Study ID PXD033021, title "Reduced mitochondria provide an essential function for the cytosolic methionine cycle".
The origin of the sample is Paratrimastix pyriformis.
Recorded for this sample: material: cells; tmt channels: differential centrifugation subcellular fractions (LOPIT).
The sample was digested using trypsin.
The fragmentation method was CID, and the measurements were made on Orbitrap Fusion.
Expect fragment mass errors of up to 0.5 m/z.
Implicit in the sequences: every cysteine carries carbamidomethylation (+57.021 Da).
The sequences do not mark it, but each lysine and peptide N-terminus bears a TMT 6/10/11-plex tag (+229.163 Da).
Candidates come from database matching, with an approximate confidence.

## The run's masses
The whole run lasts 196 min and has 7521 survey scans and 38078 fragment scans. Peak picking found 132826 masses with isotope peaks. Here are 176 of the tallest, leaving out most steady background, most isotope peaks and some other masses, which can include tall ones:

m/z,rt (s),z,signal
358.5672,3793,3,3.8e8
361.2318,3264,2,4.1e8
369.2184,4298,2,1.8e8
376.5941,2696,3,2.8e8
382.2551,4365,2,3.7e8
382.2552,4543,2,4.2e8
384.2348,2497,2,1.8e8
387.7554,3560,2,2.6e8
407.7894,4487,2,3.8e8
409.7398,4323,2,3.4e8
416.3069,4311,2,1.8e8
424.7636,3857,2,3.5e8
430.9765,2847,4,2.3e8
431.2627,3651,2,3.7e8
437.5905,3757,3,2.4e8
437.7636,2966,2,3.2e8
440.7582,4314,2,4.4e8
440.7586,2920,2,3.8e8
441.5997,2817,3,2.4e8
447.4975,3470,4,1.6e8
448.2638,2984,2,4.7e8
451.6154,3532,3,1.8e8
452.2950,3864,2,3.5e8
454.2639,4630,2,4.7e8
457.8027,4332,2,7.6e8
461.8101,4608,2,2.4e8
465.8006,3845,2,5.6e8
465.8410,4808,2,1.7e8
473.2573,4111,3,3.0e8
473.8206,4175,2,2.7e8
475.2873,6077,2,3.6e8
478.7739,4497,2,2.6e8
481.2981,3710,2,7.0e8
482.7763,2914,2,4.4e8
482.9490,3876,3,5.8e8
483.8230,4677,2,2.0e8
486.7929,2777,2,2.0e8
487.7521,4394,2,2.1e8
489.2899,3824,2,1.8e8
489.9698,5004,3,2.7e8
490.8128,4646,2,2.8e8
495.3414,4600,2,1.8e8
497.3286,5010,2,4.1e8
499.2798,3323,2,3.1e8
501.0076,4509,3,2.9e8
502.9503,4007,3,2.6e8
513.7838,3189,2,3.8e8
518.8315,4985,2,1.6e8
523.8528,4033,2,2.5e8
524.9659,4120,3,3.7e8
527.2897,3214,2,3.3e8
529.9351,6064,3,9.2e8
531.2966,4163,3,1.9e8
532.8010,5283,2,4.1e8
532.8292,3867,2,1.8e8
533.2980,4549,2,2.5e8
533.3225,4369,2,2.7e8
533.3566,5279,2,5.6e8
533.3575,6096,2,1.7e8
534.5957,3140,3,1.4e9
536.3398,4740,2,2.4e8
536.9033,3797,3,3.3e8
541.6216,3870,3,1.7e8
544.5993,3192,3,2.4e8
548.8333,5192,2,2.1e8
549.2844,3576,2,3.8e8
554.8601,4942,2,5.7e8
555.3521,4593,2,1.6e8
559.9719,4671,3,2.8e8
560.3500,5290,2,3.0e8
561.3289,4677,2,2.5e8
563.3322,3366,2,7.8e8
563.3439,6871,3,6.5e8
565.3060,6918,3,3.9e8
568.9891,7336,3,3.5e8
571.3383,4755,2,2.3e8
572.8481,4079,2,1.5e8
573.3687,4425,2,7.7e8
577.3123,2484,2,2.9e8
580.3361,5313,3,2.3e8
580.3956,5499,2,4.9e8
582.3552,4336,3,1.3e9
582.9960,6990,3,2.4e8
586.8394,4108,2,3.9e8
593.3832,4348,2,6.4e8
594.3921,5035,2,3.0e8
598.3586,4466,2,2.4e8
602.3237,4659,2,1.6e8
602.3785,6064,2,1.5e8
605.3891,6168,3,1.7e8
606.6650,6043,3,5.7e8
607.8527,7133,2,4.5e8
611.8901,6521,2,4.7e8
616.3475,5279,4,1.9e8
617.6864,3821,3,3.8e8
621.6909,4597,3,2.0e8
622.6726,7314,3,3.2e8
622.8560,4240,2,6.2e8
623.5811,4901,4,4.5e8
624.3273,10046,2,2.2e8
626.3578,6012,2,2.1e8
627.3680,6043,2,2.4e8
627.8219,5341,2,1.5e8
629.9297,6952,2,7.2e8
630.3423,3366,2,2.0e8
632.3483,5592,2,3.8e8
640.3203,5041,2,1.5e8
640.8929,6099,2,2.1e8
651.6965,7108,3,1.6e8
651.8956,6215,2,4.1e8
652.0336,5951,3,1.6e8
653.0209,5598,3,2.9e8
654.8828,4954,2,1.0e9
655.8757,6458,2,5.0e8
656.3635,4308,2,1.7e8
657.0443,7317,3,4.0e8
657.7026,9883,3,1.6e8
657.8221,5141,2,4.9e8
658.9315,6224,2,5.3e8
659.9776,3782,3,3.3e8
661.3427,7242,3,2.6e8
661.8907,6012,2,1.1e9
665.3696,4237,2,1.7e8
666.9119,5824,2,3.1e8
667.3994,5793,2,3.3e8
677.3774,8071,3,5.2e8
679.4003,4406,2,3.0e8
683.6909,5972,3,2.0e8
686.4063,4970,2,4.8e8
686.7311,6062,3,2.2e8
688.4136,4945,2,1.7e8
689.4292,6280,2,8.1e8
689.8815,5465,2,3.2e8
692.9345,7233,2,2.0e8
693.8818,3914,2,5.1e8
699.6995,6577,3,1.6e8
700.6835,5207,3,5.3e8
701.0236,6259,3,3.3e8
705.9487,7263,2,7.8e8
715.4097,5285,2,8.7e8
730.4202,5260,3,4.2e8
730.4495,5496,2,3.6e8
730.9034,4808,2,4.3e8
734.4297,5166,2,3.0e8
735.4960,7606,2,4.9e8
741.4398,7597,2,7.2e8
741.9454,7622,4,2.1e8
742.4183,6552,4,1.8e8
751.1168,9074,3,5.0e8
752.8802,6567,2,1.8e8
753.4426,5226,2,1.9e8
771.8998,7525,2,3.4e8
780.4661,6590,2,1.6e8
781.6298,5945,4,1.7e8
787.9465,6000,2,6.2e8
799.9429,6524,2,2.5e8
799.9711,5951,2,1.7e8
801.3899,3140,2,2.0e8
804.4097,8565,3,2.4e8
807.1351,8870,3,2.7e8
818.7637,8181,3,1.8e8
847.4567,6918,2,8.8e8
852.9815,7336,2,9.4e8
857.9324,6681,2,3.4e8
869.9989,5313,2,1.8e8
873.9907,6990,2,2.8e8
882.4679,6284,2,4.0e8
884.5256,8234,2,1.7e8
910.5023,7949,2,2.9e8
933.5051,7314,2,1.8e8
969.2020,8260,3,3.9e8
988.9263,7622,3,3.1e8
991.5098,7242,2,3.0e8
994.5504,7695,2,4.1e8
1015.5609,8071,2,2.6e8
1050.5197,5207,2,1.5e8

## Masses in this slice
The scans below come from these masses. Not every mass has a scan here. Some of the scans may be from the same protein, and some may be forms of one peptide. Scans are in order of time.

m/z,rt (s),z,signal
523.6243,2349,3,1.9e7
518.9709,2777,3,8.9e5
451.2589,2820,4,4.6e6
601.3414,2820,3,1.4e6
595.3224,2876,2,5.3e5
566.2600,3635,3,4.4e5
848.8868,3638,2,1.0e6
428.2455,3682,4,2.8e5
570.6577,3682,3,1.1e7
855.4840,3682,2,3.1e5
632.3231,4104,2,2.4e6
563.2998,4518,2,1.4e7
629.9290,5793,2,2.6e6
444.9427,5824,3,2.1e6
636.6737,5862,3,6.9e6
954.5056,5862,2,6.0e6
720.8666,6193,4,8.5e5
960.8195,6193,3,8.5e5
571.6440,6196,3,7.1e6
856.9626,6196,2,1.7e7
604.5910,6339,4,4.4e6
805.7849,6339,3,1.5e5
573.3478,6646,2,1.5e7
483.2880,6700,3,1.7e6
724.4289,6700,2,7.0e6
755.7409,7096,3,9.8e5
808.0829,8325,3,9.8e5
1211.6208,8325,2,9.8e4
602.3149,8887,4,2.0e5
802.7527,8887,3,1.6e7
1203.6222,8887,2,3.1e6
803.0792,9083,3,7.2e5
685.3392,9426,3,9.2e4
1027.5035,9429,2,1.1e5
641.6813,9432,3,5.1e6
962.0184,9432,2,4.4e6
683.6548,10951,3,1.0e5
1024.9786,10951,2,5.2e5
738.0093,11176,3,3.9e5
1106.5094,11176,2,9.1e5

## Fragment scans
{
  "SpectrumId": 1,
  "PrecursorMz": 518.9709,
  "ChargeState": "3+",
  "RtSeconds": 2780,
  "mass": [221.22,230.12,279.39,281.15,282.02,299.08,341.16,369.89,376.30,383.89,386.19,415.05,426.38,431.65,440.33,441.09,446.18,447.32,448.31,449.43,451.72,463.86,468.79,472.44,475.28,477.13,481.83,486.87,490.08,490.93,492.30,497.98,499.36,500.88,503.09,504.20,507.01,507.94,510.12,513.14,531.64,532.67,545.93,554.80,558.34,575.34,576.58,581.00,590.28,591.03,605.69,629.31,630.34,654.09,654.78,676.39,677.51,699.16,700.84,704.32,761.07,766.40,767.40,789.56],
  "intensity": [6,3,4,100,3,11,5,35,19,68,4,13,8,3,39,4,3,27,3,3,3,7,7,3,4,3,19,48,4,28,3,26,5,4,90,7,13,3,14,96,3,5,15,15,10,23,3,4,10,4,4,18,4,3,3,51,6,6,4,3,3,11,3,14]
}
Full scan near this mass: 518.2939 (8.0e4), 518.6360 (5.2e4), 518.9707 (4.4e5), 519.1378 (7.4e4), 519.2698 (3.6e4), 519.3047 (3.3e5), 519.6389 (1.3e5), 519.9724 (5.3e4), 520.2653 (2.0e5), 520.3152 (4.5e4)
Suggested sequence: EAQAHLTQAK, probability 0.99
Fragment matches:
376.30  y_1
383.89  b_5(2+)
440.33  b_6(2+)
447.32  y_2
448.31  y_2 13C
463.86  y_6(2+)
481.83  b_7-H2O(2+)
490.93  b_7(2+)
499.36  y_7(2+)
513.14  precursor-H2O(3+)
545.93  b_8-H2O(2+)
558.34  b_3
575.34  y_3
590.28  b_9(2+)
629.31  b_4
630.34  b_4 13C
676.39  y_4
677.51  y_4 13C
766.40  b_5
767.40  b_5 13C
789.56  y_5

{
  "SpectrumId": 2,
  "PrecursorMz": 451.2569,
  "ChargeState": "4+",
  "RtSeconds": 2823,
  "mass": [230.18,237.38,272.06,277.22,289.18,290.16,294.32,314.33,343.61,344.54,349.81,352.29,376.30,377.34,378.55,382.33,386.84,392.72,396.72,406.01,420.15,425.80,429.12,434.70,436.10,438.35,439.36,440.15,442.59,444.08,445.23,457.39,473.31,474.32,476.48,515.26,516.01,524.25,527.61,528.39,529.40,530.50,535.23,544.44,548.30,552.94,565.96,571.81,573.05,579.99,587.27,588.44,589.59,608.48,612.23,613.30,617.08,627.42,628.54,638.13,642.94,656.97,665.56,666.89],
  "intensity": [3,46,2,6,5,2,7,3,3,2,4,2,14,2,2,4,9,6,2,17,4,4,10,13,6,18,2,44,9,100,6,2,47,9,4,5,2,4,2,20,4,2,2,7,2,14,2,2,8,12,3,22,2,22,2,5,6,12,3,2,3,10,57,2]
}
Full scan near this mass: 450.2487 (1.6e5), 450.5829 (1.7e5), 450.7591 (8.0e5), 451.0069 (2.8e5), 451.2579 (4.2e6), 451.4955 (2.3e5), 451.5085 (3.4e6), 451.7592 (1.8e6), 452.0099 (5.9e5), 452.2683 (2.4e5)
Suggested sequence: IGGAVAGHHDANPK, probability 0.99
Fragment matches:
237.38  y_2(2+)
376.30  y_1
377.34  y_1 13C
406.01  b_11(3+)
444.08  b_12(3+)
457.39  b_3
473.31  y_2
474.32  y_2 13C
528.39  b_4
529.40  b_4 13C
552.94  y_8(2+)
588.44  y_9(2+)
608.48  b_11(2+)
627.42  b_5
628.54  b_5 13C
665.56  b_12(2+)

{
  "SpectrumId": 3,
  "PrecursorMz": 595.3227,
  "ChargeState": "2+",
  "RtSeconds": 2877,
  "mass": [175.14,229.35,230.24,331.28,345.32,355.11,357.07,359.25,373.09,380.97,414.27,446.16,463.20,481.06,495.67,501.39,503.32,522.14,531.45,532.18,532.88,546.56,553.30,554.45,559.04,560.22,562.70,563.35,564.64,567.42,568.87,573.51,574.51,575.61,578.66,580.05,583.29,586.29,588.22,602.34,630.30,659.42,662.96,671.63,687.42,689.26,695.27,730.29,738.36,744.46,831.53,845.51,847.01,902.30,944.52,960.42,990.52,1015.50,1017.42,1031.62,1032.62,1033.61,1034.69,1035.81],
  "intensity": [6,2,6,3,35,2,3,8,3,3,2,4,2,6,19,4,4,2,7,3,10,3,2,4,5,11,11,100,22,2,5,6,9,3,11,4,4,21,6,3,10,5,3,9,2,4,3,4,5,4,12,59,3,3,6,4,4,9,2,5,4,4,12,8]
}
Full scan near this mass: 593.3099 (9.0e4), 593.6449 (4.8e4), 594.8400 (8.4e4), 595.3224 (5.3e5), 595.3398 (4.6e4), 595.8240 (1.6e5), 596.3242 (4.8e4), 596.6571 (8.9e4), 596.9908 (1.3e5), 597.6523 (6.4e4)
Suggested sequence: ESGVGADVAR, probability 0.99
Fragment matches:
175.14  y_1
331.28  a_1
345.32  y_3
359.25  b_1
446.16  b_2
503.32  b_3
531.45  y_5
574.51  a_4
586.29  precursor-H2O(2+)
588.22  y_6
602.34  b_4
659.42  b_5
687.42  y_7
730.29  b_6
744.46  y_8
831.53  y_9
845.51  b_7
944.52  b_8
1015.50  b_9

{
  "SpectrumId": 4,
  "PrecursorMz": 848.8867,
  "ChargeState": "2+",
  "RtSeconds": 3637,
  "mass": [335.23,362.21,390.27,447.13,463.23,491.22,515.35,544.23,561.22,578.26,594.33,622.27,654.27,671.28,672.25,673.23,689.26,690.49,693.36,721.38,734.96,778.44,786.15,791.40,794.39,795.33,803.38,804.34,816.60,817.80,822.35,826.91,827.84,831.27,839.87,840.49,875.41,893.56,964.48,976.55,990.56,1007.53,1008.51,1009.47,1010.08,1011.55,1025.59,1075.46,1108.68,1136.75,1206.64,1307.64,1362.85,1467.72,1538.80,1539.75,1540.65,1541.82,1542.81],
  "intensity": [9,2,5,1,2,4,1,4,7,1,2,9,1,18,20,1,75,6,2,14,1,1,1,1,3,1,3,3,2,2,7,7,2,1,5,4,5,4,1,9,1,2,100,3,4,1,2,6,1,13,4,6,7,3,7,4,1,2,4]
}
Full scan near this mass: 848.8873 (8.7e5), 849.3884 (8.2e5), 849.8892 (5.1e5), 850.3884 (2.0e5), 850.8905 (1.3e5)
Suggested sequence: CTMVTADQPECR, probability 0.99
Fragment matches:
335.23  y_2
390.27  b_1
491.22  b_2
544.23  y_4-NH3
561.22  y_4
622.27  b_3
671.28  y_5-H2O
672.25  y_5-NH3
673.23  y_5-NH3 13C
689.26  y_5
693.36  a_4
721.38  b_4
794.39  a_5
822.35  b_5
839.87  precursor-H2O(2+)
893.56  b_6
976.55  y_8
1008.51  b_7
1009.47  b_7 13C
1075.46  y_9
1136.75  b_8
1206.64  y_10
1307.64  y_11
1362.85  b_10

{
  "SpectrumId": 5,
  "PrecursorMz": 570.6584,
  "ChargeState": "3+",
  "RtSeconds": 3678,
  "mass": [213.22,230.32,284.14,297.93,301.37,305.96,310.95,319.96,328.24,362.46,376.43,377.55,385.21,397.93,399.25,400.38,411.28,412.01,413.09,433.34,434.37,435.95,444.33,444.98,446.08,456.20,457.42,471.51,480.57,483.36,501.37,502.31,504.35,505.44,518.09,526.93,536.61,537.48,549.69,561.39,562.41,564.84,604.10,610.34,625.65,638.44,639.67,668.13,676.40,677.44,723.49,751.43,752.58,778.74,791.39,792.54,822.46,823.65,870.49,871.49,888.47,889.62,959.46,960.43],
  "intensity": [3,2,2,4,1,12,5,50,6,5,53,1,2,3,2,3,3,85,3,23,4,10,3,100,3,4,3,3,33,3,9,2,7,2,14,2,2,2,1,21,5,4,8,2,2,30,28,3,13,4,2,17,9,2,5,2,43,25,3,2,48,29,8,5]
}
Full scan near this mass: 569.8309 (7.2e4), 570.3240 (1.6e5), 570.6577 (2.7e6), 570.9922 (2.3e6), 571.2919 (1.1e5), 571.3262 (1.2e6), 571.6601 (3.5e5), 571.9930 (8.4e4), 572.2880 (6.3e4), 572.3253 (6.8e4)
Suggested sequence: AVTHIAPDDGAGK, probability 0.99
Fragment matches:
319.96  b_4(2+)
376.43  y_1 or b_5(2+)
400.38  b_2
412.01  b_6(2+)
433.34  y_2
434.37  y_2 13C
435.95  y_7-H2O(2+)
444.98  y_7(2+)
480.57  y_8(2+)
483.36  b_3-H2O
501.37  b_3
502.31  b_3 13C
504.35  y_3
505.44  y_3 13C
518.09  b_8(2+)
561.39  y_4
562.41  y_4 13C
604.10  b_10(2+)
638.44  b_4
676.40  y_5
677.44  y_5 13C
751.43  b_5
752.58  b_5 13C
791.39  y_6
792.54  y_6 13C
822.46  b_6
823.65  b_6 13C
870.49  y_7-H2O
871.49  y_7-H2O 13C
888.47  y_7
889.62  y_7 13C
959.46  y_8
960.43  y_8 13C

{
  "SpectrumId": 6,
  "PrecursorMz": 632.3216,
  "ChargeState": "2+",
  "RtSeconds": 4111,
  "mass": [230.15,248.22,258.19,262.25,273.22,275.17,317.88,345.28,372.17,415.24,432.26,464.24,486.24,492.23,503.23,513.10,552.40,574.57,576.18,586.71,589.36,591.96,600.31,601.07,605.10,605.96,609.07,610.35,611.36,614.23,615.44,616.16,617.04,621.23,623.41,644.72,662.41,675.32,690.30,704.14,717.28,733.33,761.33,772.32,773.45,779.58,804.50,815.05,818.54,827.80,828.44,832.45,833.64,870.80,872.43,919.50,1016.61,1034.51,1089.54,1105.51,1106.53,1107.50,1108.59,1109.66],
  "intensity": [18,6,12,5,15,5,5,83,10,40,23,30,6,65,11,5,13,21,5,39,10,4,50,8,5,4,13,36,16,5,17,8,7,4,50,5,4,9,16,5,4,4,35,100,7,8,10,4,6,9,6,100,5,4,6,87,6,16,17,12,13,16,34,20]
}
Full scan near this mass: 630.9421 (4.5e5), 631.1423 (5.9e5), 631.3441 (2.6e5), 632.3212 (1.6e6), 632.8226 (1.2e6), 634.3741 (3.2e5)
Suggested sequence: DFPTAAPCR, probability 0.99
Fragment matches:
345.28  b_1
432.26  y_3
464.24  a_2
486.24  y_4-NH3
492.23  b_2
503.23  y_4
589.36  b_3
623.41  precursor-H2O(2+)
662.41  a_4
675.32  y_6
690.30  b_4
733.33  a_5
761.33  b_5
772.32  y_7
773.45  y_7 13C
804.50  a_6
832.45  b_6
833.64  b_6 13C
919.50  y_8
1089.54  b_8

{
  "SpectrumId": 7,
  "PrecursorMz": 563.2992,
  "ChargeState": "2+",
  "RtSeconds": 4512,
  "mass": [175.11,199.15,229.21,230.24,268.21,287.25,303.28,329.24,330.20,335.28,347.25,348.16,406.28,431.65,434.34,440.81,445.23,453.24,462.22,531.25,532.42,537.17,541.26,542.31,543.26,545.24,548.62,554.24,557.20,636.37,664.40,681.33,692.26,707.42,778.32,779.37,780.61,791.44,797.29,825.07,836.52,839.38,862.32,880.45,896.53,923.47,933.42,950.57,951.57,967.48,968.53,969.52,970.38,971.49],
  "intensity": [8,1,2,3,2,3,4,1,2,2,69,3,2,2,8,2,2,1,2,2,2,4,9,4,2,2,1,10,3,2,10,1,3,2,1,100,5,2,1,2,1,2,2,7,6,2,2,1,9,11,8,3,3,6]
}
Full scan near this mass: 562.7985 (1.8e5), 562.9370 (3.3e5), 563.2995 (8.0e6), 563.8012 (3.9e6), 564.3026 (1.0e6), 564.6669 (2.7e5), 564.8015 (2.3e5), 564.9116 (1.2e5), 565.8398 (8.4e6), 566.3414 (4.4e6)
Suggested sequence: GFMVDTAR, probability 0.99
Fragment matches:
175.11  y_1
287.25  b_1
330.20  y_3-NH3
347.25  y_3
406.28  a_2
434.34  b_2
554.24  precursor-H2O(2+)
664.40  b_4
692.26  y_6
779.37  b_5
839.38  y_7
880.45  b_6
933.42  b_7-H2O
951.57  b_7

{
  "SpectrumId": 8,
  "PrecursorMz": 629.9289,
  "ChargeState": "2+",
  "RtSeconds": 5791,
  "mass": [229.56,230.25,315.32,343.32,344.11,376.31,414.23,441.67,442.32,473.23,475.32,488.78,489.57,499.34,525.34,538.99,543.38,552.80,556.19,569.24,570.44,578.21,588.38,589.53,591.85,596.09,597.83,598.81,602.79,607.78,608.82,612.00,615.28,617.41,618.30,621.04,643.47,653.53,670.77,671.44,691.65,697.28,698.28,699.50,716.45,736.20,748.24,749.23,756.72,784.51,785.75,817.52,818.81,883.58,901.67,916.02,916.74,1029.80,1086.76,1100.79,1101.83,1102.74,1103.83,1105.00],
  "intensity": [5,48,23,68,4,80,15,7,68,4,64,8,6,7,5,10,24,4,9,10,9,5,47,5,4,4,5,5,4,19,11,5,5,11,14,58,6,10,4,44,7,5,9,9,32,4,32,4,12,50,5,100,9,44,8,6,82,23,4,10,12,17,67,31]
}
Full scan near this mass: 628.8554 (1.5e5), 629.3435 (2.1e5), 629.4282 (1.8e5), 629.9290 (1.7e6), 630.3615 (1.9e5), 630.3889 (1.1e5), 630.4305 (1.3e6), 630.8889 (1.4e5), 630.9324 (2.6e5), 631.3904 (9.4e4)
Suggested sequence: LVTQIVK, probability 0.95
Fragment matches:
315.32  a_1
343.32  b_1
376.31  y_1
414.23  a_2
442.32  b_2
475.32  y_2
525.34  b_3-H2O
543.38  b_3
588.38  y_3
589.53  y_3 13C
621.04  precursor-H2O(2+)
643.47  a_4
671.44  b_4
699.50  y_4-NH3
716.45  y_4
784.51  b_5
817.52  y_5
883.58  b_6
916.74  y_6

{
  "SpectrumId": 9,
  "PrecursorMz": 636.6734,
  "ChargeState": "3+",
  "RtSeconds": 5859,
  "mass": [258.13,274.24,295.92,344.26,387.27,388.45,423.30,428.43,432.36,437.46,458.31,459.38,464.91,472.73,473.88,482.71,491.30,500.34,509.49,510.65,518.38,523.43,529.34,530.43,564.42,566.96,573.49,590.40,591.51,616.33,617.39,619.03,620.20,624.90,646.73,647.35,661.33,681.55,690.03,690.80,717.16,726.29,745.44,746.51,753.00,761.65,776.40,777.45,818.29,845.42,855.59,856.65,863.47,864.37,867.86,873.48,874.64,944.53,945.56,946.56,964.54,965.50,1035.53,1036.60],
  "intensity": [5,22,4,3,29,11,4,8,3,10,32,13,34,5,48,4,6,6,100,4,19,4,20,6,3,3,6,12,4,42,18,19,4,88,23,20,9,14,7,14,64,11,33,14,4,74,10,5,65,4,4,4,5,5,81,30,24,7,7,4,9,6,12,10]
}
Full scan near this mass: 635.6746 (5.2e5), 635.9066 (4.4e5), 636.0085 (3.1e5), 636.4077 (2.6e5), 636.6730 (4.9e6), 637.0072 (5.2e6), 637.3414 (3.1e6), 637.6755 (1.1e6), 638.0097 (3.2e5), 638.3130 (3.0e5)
Suggested sequence: NFVADSTAQESAALVR, probability 0.99
Fragment matches:
274.24  y_2
344.26  b_1
387.27  y_3
388.45  y_3 13C
428.43  y_8-H2O(2+)
437.46  y_8(2+)
458.31  y_4
459.38  y_4 13C
472.73  y_9(2+)
491.30  b_2
509.49  b_8-H2O(2+)
518.38  b_8(2+)
523.43  y_10(2+)
529.34  y_5
530.43  y_5 13C
566.96  y_11(2+)
590.40  b_3
591.51  b_3 13C
616.33  y_6
617.39  y_6 13C
646.73  b_10(2+)
661.33  b_4
681.55  b_11-H2O(2+)
690.80  b_11(2+)
726.29  b_12(2+)
745.44  y_7
746.51  y_7 13C
761.65  b_13(2+)
776.40  b_5
777.45  b_5 13C
818.29  b_14(2+)
845.42  b_6-H2O
863.47  b_6
867.86  b_15(2+)
873.48  y_8
944.53  y_9
964.54  b_7
965.50  b_7 13C
1035.53  b_8

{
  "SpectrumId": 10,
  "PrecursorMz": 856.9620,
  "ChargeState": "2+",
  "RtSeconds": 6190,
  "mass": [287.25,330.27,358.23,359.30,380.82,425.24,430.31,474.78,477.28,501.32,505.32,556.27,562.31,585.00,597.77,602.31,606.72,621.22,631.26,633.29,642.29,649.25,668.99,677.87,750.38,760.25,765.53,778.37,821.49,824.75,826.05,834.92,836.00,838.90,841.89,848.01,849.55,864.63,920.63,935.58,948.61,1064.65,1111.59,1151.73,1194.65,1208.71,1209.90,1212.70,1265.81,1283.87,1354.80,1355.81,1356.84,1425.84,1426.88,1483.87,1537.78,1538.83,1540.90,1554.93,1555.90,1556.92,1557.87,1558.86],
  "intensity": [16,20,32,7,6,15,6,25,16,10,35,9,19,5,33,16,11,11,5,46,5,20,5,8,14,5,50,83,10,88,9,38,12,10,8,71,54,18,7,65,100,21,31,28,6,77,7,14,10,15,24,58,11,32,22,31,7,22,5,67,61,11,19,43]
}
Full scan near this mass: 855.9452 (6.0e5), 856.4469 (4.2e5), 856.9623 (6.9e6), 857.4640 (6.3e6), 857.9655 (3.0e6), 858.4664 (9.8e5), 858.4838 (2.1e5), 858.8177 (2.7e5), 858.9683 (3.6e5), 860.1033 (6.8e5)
Suggested sequence: GAFGSEAVYTAAAIR, probability 0.99
Fragment matches:
287.25  b_1
330.27  a_2
358.23  b_2
359.30  y_3
430.31  y_4
477.28  a_3
501.32  y_5
505.32  b_3
562.31  b_4
765.53  y_7
778.37  b_6
821.49  a_7
848.01  precursor-H2O(2+)
849.55  b_7
864.63  y_8
920.63  a_8
935.58  y_9
948.61  b_8
1064.65  y_10
1111.59  b_9
1151.73  y_11
1194.65  b_10-H2O
1208.71  y_12
1209.90  y_12 13C
1212.70  b_10
1265.81  b_11-H2O
1283.87  b_11
1354.80  b_12
1355.81  y_13
1356.84  y_13 13C
1425.84  b_13
1538.83  b_14

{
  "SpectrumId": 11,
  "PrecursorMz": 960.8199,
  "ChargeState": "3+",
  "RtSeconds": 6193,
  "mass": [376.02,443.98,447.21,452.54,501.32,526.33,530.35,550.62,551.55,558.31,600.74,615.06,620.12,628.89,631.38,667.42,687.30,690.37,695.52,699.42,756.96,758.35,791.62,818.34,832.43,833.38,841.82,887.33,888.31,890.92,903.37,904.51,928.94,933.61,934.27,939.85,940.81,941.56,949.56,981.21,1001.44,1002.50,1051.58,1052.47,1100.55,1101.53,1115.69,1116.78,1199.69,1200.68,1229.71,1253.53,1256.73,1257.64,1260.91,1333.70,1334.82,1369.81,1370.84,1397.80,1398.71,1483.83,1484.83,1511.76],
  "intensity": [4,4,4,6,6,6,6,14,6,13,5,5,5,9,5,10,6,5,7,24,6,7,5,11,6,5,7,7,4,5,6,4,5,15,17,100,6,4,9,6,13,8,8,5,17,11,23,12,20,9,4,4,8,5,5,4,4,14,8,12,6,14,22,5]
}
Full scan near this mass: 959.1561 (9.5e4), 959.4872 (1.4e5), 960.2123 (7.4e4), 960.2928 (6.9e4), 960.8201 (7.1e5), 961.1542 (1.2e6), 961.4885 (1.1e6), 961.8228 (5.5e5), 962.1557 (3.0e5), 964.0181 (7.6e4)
Suggested sequence: MYYAENVVGLNPANPDAHTM[+15.9949]AK, probability 0.99
Fragment matches:
558.31  y_8(2+)
628.89  b_9(2+)
687.30  b_3
695.52  y_4
699.42  y_11(2+)
758.35  b_4
1100.55  b_7
1101.53  b_7 13C
1115.69  y_8
1116.78  y_8 13C
1199.69  b_8
1200.68  b_8 13C
1229.71  y_9
1256.73  b_9
1257.64  b_9 13C
1260.91  y_21(2+)
1369.81  b_10
1370.84  b_10 13C
1397.80  y_11
1398.71  y_11 13C
1483.83  b_11
1511.76  y_12

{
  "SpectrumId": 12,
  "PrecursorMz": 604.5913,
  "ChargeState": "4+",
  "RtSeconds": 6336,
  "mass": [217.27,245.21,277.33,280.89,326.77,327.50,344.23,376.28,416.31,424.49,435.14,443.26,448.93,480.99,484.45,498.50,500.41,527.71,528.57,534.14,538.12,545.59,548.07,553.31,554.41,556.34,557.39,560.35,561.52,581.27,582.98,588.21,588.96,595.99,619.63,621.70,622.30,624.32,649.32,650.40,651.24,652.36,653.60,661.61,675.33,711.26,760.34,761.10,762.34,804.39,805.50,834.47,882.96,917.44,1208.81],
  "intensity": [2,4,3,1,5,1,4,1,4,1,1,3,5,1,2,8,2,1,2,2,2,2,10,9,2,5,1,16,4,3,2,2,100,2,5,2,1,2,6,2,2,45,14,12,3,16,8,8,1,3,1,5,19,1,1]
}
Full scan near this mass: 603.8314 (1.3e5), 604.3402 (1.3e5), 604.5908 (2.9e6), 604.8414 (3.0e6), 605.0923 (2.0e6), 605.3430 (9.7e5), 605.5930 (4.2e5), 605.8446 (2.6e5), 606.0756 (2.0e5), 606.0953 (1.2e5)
Suggested sequence: ADHVPFVVIPGHLEDPSK, probability 0.99
Fragment matches:
277.33  b_3(2+)
326.77  b_4(2+)
416.31  b_2
448.93  b_6(2+)
498.50  b_7(2+)
548.07  b_8(2+)
553.31  b_3
554.41  b_3 13C
560.35  y_3
561.52  y_3 13C
588.96  y_14(3+)
652.36  b_4
661.61  y_10(2+)
675.33  y_4
711.26  y_11(2+)
760.34  y_12(2+)
804.39  y_5
805.50  y_5 13C
834.47  y_13(2+)
882.96  y_14(2+)

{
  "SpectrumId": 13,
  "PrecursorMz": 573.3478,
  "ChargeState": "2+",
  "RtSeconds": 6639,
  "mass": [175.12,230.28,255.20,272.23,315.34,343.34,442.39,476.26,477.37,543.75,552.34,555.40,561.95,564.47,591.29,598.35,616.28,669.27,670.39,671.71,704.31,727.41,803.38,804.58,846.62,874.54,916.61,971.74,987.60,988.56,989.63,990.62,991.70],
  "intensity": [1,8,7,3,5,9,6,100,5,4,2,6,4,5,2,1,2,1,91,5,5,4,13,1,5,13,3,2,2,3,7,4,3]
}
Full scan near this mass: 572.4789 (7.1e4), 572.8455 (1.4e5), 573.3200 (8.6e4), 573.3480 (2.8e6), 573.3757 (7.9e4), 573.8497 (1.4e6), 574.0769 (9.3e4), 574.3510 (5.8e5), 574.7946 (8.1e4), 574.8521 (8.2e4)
Suggested sequence: IVLDGFPR, probability 0.99
Fragment matches:
175.12  y_1
255.20  y_2-NH3
272.23  y_2
315.34  a_1
343.34  b_1
442.39  b_2
476.26  y_4
477.37  y_4 13C
555.40  b_3
564.47  precursor-H2O(2+)
670.39  b_4
704.31  y_6
727.41  b_5
803.38  y_7
846.62  a_6
874.54  b_6

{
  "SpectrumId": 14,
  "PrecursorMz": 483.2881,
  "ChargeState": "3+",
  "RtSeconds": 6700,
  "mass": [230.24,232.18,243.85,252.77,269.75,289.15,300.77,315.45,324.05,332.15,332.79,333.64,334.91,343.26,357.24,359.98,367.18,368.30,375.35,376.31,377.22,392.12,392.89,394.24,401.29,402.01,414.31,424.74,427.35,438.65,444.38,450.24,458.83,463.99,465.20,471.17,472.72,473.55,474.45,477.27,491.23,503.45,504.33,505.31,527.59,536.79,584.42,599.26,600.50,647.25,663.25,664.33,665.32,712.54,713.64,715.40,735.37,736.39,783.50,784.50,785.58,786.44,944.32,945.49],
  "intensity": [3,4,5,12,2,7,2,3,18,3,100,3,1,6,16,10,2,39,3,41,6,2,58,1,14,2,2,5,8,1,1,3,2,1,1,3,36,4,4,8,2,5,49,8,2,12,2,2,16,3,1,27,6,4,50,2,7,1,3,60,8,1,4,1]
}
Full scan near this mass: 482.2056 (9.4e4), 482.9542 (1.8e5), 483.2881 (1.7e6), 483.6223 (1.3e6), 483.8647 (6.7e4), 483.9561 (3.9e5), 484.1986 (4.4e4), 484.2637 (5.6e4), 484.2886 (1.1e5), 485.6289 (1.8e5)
Suggested sequence: LAWLACQK, probability 0.99
Fragment matches:
252.77  y_2(2+)
332.79  y_3(2+)
343.26  b_1
357.24  b_4(2+)
359.98  y_4-NH3(2+)
368.30  y_4(2+)
376.31  y_1
377.22  y_1 13C
392.89  b_5(2+)
414.31  b_2
424.74  y_5(2+)
472.72  b_6(2+)
477.27  precursor-H2O(3+)
504.33  y_2
505.31  y_2 13C
536.79  b_7(2+)
600.50  b_3
664.33  y_3
665.32  y_3 13C
735.37  y_4
736.39  y_4 13C
784.50  b_5
785.58  b_5 13C

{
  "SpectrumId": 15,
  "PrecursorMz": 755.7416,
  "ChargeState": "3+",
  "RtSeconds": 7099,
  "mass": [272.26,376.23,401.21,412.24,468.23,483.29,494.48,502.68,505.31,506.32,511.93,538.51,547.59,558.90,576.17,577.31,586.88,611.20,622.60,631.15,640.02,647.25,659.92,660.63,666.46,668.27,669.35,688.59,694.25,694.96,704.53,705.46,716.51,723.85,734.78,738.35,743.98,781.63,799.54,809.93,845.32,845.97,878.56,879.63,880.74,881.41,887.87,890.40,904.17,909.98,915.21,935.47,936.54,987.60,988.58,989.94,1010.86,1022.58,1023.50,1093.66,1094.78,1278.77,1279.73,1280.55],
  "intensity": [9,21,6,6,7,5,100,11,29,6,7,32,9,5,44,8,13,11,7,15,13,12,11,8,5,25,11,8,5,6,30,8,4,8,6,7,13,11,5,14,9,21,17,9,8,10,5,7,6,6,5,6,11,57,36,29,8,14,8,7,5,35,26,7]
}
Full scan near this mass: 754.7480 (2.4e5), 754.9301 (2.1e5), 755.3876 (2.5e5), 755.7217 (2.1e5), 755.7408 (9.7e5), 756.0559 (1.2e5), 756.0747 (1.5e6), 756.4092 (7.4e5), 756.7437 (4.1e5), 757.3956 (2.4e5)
Suggested sequence: QFYPIGSAGQPWGAAEK, probability 0.99
Fragment matches:
376.23  y_1
494.48  y_7(2+)
505.31  y_2 or b_2
538.51  b_8-H2O(2+)
547.59  b_8(2+)
576.17  y_3 or b_9(2+)
586.88  y_9(2+)
622.60  y_10(2+)
640.02  b_10(2+)
647.25  y_4
668.27  b_3
669.35  b_3 13C
688.59  b_11(2+)
694.25  y_12(2+)
704.53  y_5
705.46  y_5 13C
781.63  b_12(2+)
799.54  y_14(2+)
809.93  b_13(2+)
845.32  b_14(2+)
878.56  b_5
879.63  b_5 13C
881.41  y_15(2+) or b_15(2+)
890.40  y_6
935.47  b_6
936.54  b_16-H2O(2+)
987.60  y_7
988.58  y_7 13C
1022.58  b_7
1023.50  b_7 13C
1093.66  b_8
1094.78  b_8 13C
1278.77  b_10
1279.73  b_10 13C

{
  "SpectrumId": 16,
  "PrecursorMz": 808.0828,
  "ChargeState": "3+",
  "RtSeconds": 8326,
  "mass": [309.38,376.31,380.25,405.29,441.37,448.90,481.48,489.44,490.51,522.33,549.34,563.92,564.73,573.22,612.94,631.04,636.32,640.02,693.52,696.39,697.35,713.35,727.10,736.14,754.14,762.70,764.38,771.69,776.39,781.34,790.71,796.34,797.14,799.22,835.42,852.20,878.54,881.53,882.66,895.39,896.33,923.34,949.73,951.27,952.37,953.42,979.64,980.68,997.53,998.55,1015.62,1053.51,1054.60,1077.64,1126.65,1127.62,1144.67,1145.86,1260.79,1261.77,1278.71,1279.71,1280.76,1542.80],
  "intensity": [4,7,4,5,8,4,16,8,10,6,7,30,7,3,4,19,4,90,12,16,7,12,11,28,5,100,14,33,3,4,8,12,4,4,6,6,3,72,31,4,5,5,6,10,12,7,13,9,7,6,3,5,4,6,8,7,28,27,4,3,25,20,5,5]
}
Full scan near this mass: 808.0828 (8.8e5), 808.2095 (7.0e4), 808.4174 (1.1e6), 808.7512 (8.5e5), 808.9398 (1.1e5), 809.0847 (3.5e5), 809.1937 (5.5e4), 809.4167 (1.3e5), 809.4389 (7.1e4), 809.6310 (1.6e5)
Suggested sequence: GYVFLSTFPQTAPYVEM[+15.9949]AR, probability 0.99
Fragment matches:
441.37  y_7(2+)
522.33  y_4
549.34  b_3
631.04  y_11-H2O(2+)
640.02  y_11(2+)
696.39  b_4
697.35  b_4 13C
713.35  y_12(2+)
727.10  b_11-H2O(2+)
736.14  b_11(2+)
762.70  b_12-H2O(2+)
771.69  b_12(2+)
878.54  b_6-H2O
881.53  y_7
882.66  y_7 13C
951.27  b_15(2+)
952.37  y_8
953.42  y_8 13C
979.64  b_7-H2O
980.68  b_7-H2O 13C
997.53  b_7
1015.62  b_16(2+)
1053.51  y_9
1126.65  b_8-H2O
1127.62  b_8-H2O 13C
1144.67  b_8
1278.71  y_11
1279.71  y_11 13C

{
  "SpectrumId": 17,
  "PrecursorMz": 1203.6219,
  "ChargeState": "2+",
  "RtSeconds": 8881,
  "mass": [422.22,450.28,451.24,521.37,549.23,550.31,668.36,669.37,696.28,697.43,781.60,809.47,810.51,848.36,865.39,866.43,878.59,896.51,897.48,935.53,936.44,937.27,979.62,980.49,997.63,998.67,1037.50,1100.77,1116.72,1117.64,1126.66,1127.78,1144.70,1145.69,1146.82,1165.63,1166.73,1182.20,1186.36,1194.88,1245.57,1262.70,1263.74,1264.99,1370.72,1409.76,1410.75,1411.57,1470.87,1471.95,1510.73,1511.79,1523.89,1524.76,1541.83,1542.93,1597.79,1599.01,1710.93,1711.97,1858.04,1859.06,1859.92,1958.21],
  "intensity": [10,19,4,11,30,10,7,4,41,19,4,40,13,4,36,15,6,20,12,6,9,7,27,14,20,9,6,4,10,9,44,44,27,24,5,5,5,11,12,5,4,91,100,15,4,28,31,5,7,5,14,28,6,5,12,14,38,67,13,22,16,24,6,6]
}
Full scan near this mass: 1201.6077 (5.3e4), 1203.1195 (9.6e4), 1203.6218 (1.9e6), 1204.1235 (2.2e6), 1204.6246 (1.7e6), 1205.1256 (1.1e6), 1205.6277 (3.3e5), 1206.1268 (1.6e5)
Against scan 16, the neutral mass is about 16.00 Da lighter. The peaks in common include scan 16's b_3, b_4, b_7 and b_8. Shifted by that mass: that scan's y_7 to 865.39, y_8 to 936.44, y_9 to 1037.50, y_11 to 1262.70.
Suggested sequence: GYVFLSTFPQTAPYVEMAR, probability 0.99
Fragment matches:
422.22  a_2
450.28  b_2
451.24  b_2 13C
521.37  a_3
549.23  b_3
550.31  b_3 13C
668.36  a_4
696.28  b_4
697.43  b_4 13C
781.60  a_5
809.47  b_5
810.51  b_5 13C
848.36  y_7-NH3
865.39  y_7
866.43  y_7 13C
878.59  b_6-H2O
896.51  b_6
897.48  b_6 13C
936.44  y_8
937.27  y_8 13C
979.62  b_7-H2O
980.49  b_7-H2O 13C
997.63  b_7
998.67  b_7 13C
1037.50  y_9
1116.72  a_8
1126.66  b_8-H2O
1144.70  b_8
1145.69  b_8 13C
1165.63  y_10
1166.73  y_10 13C
1194.88  precursor-H2O(2+)
1245.57  y_11-NH3
1262.70  y_11
1409.76  y_12
1470.87  b_11
1471.95  b_11 13C
1510.73  y_13
1523.89  b_12-H2O
1541.83  b_12
1597.79  y_14
1710.93  y_15
1858.04  y_16

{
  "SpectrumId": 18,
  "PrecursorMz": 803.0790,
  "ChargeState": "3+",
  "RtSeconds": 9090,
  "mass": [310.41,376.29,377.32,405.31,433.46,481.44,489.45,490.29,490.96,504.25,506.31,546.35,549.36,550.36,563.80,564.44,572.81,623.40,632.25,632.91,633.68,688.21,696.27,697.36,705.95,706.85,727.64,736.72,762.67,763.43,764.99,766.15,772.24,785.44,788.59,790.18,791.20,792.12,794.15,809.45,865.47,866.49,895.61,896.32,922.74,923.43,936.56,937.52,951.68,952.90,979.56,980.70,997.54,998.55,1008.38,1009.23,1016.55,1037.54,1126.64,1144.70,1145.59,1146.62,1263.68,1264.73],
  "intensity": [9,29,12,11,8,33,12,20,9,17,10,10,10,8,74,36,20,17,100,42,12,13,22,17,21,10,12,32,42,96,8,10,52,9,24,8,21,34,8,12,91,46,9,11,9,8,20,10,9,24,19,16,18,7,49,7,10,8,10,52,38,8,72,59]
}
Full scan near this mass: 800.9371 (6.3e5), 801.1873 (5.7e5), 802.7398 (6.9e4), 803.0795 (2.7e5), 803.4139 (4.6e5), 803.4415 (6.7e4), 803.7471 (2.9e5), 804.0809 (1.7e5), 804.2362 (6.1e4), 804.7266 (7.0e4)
Against scan 17, the neutral mass is about 0.99 Da heavier. Shared peaks include that scan's b_3, b_4, b_5, b_7, b_8, y_7, y_8 and y_9.
Suggested sequence: GYVFLSTFPQ[+0.9840]TAPYVEMAR, probability 0.90
Fragment matches:
433.46  y_7(2+)
506.31  y_4
549.36  b_3
632.25  y_11(2+)
696.27  b_4
705.95  y_12(2+)
727.64  b_11-H2O(2+)
736.72  b_11(2+)
772.24  b_12(2+)
809.45  b_5
865.47  y_7
866.49  y_7 13C
936.56  y_8
937.52  y_8 13C
951.68  b_15(2+)
979.56  y_17(2+) or b_7-H2O
997.54  b_7
998.55  b_7 13C
1037.54  y_9
1126.64  b_8-H2O
1144.70  b_8
1145.59  b_8 13C
1263.68  y_11
1264.73  y_11 13C

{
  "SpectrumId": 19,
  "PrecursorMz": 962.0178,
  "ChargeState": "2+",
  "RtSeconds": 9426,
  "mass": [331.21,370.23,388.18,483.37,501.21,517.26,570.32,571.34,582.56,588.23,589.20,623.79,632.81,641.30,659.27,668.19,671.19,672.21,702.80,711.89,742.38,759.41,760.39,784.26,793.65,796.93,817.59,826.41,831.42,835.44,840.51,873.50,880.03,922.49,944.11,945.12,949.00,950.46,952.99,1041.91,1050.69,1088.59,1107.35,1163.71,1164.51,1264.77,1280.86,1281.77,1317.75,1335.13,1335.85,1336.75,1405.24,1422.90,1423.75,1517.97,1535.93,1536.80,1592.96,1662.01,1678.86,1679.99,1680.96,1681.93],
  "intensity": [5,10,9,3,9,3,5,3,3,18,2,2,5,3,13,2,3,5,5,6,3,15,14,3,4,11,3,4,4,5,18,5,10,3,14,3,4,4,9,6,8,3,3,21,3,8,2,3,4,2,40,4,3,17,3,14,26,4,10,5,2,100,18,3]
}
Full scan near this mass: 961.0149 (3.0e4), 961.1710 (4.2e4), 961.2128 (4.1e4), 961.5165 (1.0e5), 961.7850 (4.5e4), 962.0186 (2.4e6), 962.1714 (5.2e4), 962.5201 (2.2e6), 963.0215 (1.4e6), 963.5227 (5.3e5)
Suggested sequence: ILDTYSQITASLGSPQ, probability 0.99
Fragment matches:
331.21  y_3
370.23  y_4-H2O
388.18  y_4
483.37  y_5-H2O
501.21  y_5
570.32  y_6-H2O
588.23  y_6
589.20  y_6 13C
641.30  y_7-H2O
659.27  y_7
742.38  y_8-H2O
817.59  b_5-H2O
835.44  b_5
873.50  y_9
922.49  b_6
952.99  precursor-H2O(2+)
1050.69  b_7
1088.59  y_11
1163.71  b_8
1164.51  b_8 13C
1264.77  b_9
1317.75  b_10-H2O
1335.85  b_10
1336.75  b_10 13C
1422.90  b_11
1423.75  b_11 13C
1517.97  b_12-H2O
1535.93  b_12
1536.80  b_12 13C
1592.96  b_13
1662.01  b_14-H2O
1679.99  b_14
1680.96  b_14 13C

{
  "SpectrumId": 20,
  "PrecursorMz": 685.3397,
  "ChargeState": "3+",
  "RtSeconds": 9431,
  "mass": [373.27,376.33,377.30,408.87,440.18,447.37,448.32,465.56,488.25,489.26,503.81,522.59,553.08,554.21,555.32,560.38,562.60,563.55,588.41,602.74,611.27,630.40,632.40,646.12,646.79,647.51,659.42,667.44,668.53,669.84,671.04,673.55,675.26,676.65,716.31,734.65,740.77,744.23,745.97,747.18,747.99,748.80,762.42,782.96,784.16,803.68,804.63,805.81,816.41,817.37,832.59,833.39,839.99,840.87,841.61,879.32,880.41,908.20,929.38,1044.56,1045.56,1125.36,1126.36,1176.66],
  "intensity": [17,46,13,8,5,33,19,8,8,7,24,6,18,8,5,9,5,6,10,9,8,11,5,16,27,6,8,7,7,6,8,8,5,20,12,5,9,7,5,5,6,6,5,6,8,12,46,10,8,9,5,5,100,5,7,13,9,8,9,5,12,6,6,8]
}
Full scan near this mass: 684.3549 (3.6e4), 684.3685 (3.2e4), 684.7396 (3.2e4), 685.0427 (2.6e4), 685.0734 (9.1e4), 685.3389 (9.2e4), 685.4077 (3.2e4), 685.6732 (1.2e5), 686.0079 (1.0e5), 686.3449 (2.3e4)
Suggested sequence: IWTWLDMYNNDPTR, probability 0.90
Fragment matches:
373.27  y_3
440.18  y_7(2+)
488.25  y_4
588.41  b_7(2+)
630.40  b_3
669.84  b_8(2+)
716.31  y_6
784.16  b_10(2+)
816.41  b_4
841.61  b_11(2+)
879.32  y_7
880.41  y_7 13C
929.38  b_5
1044.56  b_6
1125.36  y_9

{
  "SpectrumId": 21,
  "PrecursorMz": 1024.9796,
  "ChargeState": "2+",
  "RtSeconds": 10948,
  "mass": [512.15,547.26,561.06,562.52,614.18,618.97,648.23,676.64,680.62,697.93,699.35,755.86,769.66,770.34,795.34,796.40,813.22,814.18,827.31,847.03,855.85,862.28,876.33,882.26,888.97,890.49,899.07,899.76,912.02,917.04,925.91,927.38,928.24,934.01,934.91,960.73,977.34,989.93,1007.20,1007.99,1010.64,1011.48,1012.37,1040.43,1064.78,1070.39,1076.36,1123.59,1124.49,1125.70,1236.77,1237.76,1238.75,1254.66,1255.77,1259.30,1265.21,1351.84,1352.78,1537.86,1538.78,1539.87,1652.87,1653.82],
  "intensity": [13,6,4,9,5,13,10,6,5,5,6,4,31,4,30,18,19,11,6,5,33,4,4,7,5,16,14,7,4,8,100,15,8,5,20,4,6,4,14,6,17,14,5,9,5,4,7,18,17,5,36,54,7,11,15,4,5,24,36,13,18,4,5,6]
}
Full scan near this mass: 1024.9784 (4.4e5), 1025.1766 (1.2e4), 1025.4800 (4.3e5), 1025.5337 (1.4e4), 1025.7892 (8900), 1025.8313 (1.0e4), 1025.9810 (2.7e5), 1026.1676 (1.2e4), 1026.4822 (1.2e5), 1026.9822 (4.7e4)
Suggested sequence: GMETFSQLLDWDGSAY, probability 0.99
Fragment matches:
512.15  y_5
547.26  b_3
648.23  b_4
795.34  b_5
796.40  b_5 13C
813.22  y_7
814.18  y_7 13C
1010.64  b_7
1011.48  b_7 13C
1123.59  b_8
1236.77  b_9
1254.66  y_11
1351.84  b_10
1537.86  b_11
1652.87  b_12
1653.82  b_12 13C

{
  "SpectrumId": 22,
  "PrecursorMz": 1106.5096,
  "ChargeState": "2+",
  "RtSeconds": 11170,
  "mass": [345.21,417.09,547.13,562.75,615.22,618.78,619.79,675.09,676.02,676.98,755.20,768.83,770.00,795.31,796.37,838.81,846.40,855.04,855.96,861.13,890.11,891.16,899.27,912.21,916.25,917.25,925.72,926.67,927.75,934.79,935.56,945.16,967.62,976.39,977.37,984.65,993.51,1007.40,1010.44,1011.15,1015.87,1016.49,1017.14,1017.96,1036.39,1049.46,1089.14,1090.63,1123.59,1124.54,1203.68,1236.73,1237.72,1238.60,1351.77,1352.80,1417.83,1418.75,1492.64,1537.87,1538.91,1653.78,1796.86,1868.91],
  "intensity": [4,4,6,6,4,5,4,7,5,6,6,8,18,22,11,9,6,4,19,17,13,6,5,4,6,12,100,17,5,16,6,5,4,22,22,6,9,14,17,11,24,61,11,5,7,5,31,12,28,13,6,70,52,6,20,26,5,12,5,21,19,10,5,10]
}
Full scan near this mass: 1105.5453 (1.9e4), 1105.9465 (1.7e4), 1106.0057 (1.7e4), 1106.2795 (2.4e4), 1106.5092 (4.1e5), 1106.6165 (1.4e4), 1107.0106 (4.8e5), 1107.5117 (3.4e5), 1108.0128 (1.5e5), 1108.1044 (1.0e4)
Against scan 21, the neutral mass is about 163.06 Da heavier. Shared peaks include that scan's b_3, b_5, b_7, b_8, b_9, b_10 and b_11. Shifted by that mass: scan 21's y_5 to 675.09 (y_6 here), y_7 to 976.39 (y_8 here), y_11 to 1417.83 (y_12 here).
Suggested sequence: GMETFSQLLDWDGSAYY, probability 0.99
Fragment matches:
345.21  y_2
547.13  b_3
675.09  y_6
795.31  b_5
796.37  b_5 13C
861.13  y_7
976.39  y_8
993.51  b_7-NH3
1010.44  b_7
1089.14  y_9
1123.59  b_8
1124.54  b_8 13C
1236.73  b_9
1237.72  b_9 13C
1351.77  b_10
1417.83  y_12
1537.87  b_11
1538.91  b_11 13C
1796.86  b_14

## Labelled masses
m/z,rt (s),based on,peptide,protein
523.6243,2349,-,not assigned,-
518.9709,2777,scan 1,EAQAHLTQAK,beta-N-acetylhexosaminidase (A0ABQ8UT37)
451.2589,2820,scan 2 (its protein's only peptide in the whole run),IGGAVAGHHDANPK,U3 small nucleolar RNA-associated protein 11 (A0ABQ8UAC1) (rests on one peptide)
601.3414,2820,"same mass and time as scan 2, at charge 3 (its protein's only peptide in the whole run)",IGGAVAGHHDANPK,U3 small nucleolar RNA-associated protein 11 (A0ABQ8UAC1) (rests on one peptide)
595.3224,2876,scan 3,ESGVGADVAR,Transcriptional repressor protein-related (A0ABQ8UC19)
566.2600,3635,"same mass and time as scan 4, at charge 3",CTMVTADQPECR,beta-N-acetylhexosaminidase (A0ABQ8UT37)
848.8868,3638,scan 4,CTMVTADQPECR,beta-N-acetylhexosaminidase (A0ABQ8UT37)
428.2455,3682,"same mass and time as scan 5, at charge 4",AVTHIAPDDGAGK,Succinylglutamate desuccinylase / Aspartoacylase family protein (A0ABQ8UKW6)
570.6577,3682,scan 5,AVTHIAPDDGAGK,Succinylglutamate desuccinylase / Aspartoacylase family protein (A0ABQ8UKW6)
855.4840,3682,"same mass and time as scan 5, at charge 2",AVTHIAPDDGAGK,Succinylglutamate desuccinylase / Aspartoacylase family protein (A0ABQ8UKW6)
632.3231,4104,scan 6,DFPTAAPCR,Transcriptional repressor protein-related (A0ABQ8UC19)
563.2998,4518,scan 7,GFMVDTAR,beta-N-acetylhexosaminidase (A0ABQ8UT37)
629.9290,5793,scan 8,LVTQIVK,Transcriptional repressor protein-related (A0ABQ8UC19)
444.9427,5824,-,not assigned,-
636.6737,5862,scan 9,NFVADSTAQESAALVR,Succinylglutamate desuccinylase / Aspartoacylase family protein (A0ABQ8UKW6)
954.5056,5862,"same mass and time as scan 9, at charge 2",NFVADSTAQESAALVR,Succinylglutamate desuccinylase / Aspartoacylase family protein (A0ABQ8UKW6)
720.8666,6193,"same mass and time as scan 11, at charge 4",MYYAENVVGLNPANPDAHTM[+15.9949]AK,beta-N-acetylhexosaminidase (A0ABQ8UT37)
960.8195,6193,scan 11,MYYAENVVGLNPANPDAHTM[+15.9949]AK,beta-N-acetylhexosaminidase (A0ABQ8UT37)
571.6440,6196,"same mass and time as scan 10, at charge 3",GAFGSEAVYTAAAIR,beta-N-acetylhexosaminidase (A0ABQ8UT37)
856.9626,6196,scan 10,GAFGSEAVYTAAAIR,beta-N-acetylhexosaminidase (A0ABQ8UT37)
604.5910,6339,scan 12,ADHVPFVVIPGHLEDPSK,Adenylate kinase (A0ABQ8UE67)
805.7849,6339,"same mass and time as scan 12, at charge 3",ADHVPFVVIPGHLEDPSK,Adenylate kinase (A0ABQ8UE67)
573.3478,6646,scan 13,IVLDGFPR,Adenylate kinase (A0ABQ8UE67)
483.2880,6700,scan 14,LAWLACQK,Succinylglutamate desuccinylase / Aspartoacylase family protein (A0ABQ8UKW6)
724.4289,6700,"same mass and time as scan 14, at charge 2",LAWLACQK,Succinylglutamate desuccinylase / Aspartoacylase family protein (A0ABQ8UKW6)
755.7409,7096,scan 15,QFYPIGSAGQPWGAAEK,Succinylglutamate desuccinylase / Aspartoacylase family protein (A0ABQ8UKW6)
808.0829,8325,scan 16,GYVFLSTFPQTAPYVEM[+15.9949]AR,Reticulon domain-containing protein (A0ABQ8UGZ4)
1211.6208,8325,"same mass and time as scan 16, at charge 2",GYVFLSTFPQTAPYVEM[+15.9949]AR,Reticulon domain-containing protein (A0ABQ8UGZ4)
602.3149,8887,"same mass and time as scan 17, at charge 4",GYVFLSTFPQTAPYVEMAR,Reticulon domain-containing protein (A0ABQ8UGZ4)
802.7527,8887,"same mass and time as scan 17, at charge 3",GYVFLSTFPQTAPYVEMAR,Reticulon domain-containing protein (A0ABQ8UGZ4)
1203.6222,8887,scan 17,GYVFLSTFPQTAPYVEMAR,Reticulon domain-containing protein (A0ABQ8UGZ4)
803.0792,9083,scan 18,GYVFLSTFPQ[+0.9840]TAPYVEMAR,Reticulon domain-containing protein (A0ABQ8UGZ4)
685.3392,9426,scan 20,IWTWLDMYNNDPTR,beta-N-acetylhexosaminidase (A0ABQ8UT37)
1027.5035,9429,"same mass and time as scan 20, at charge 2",IWTWLDMYNNDPTR,beta-N-acetylhexosaminidase (A0ABQ8UT37)
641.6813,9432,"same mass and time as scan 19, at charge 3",ILDTYSQITASLGSPQ,beta-N-acetylhexosaminidase (A0ABQ8UT37)
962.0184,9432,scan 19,ILDTYSQITASLGSPQ,beta-N-acetylhexosaminidase (A0ABQ8UT37)
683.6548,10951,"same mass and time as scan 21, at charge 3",GMETFSQLLDWDGSAY,beta-N-acetylhexosaminidase (A0ABQ8UT37)
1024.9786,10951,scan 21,GMETFSQLLDWDGSAY,beta-N-acetylhexosaminidase (A0ABQ8UT37)
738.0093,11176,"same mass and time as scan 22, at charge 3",GMETFSQLLDWDGSAYY,beta-N-acetylhexosaminidase (A0ABQ8UT37)
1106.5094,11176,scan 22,GMETFSQLLDWDGSAYY,beta-N-acetylhexosaminidase (A0ABQ8UT37)

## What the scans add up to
- Scans 1, 4, 7, 10, 11, 19, 20, 21 and 22: 9 peptides of beta-N-acetylhexosaminidase (PAPYR_883, A0ABQ8UT37). These scans cover residues 447-463, 481-488, 535-549, 639-660, 718-727, 802-813, 822-835 and 1023-1038 of its 1038 residues.
- Scans 3, 6 and 8: 3 peptides of Transcriptional repressor protein-related (PAPYR_7860, A0ABQ8UC19). These scans cover residues 623-632, 1276-1282 and 1523-1531 of its 1757 residues.
- Scans 5, 9, 14 and 15: 4 peptides of Succinylglutamate desuccinylase / Aspartoacylase family protein (PAPYR_6486, A0ABQ8UKW6). These scans cover residues 3-27, 143-158 and 230-242 of its 319 residues.
- Scans 12 and 13: 2 peptides of Adenylate kinase (PAPYR_6951, A0ABQ8UE67). These scans cover residues 133-140 and 243-260 of its 276 residues.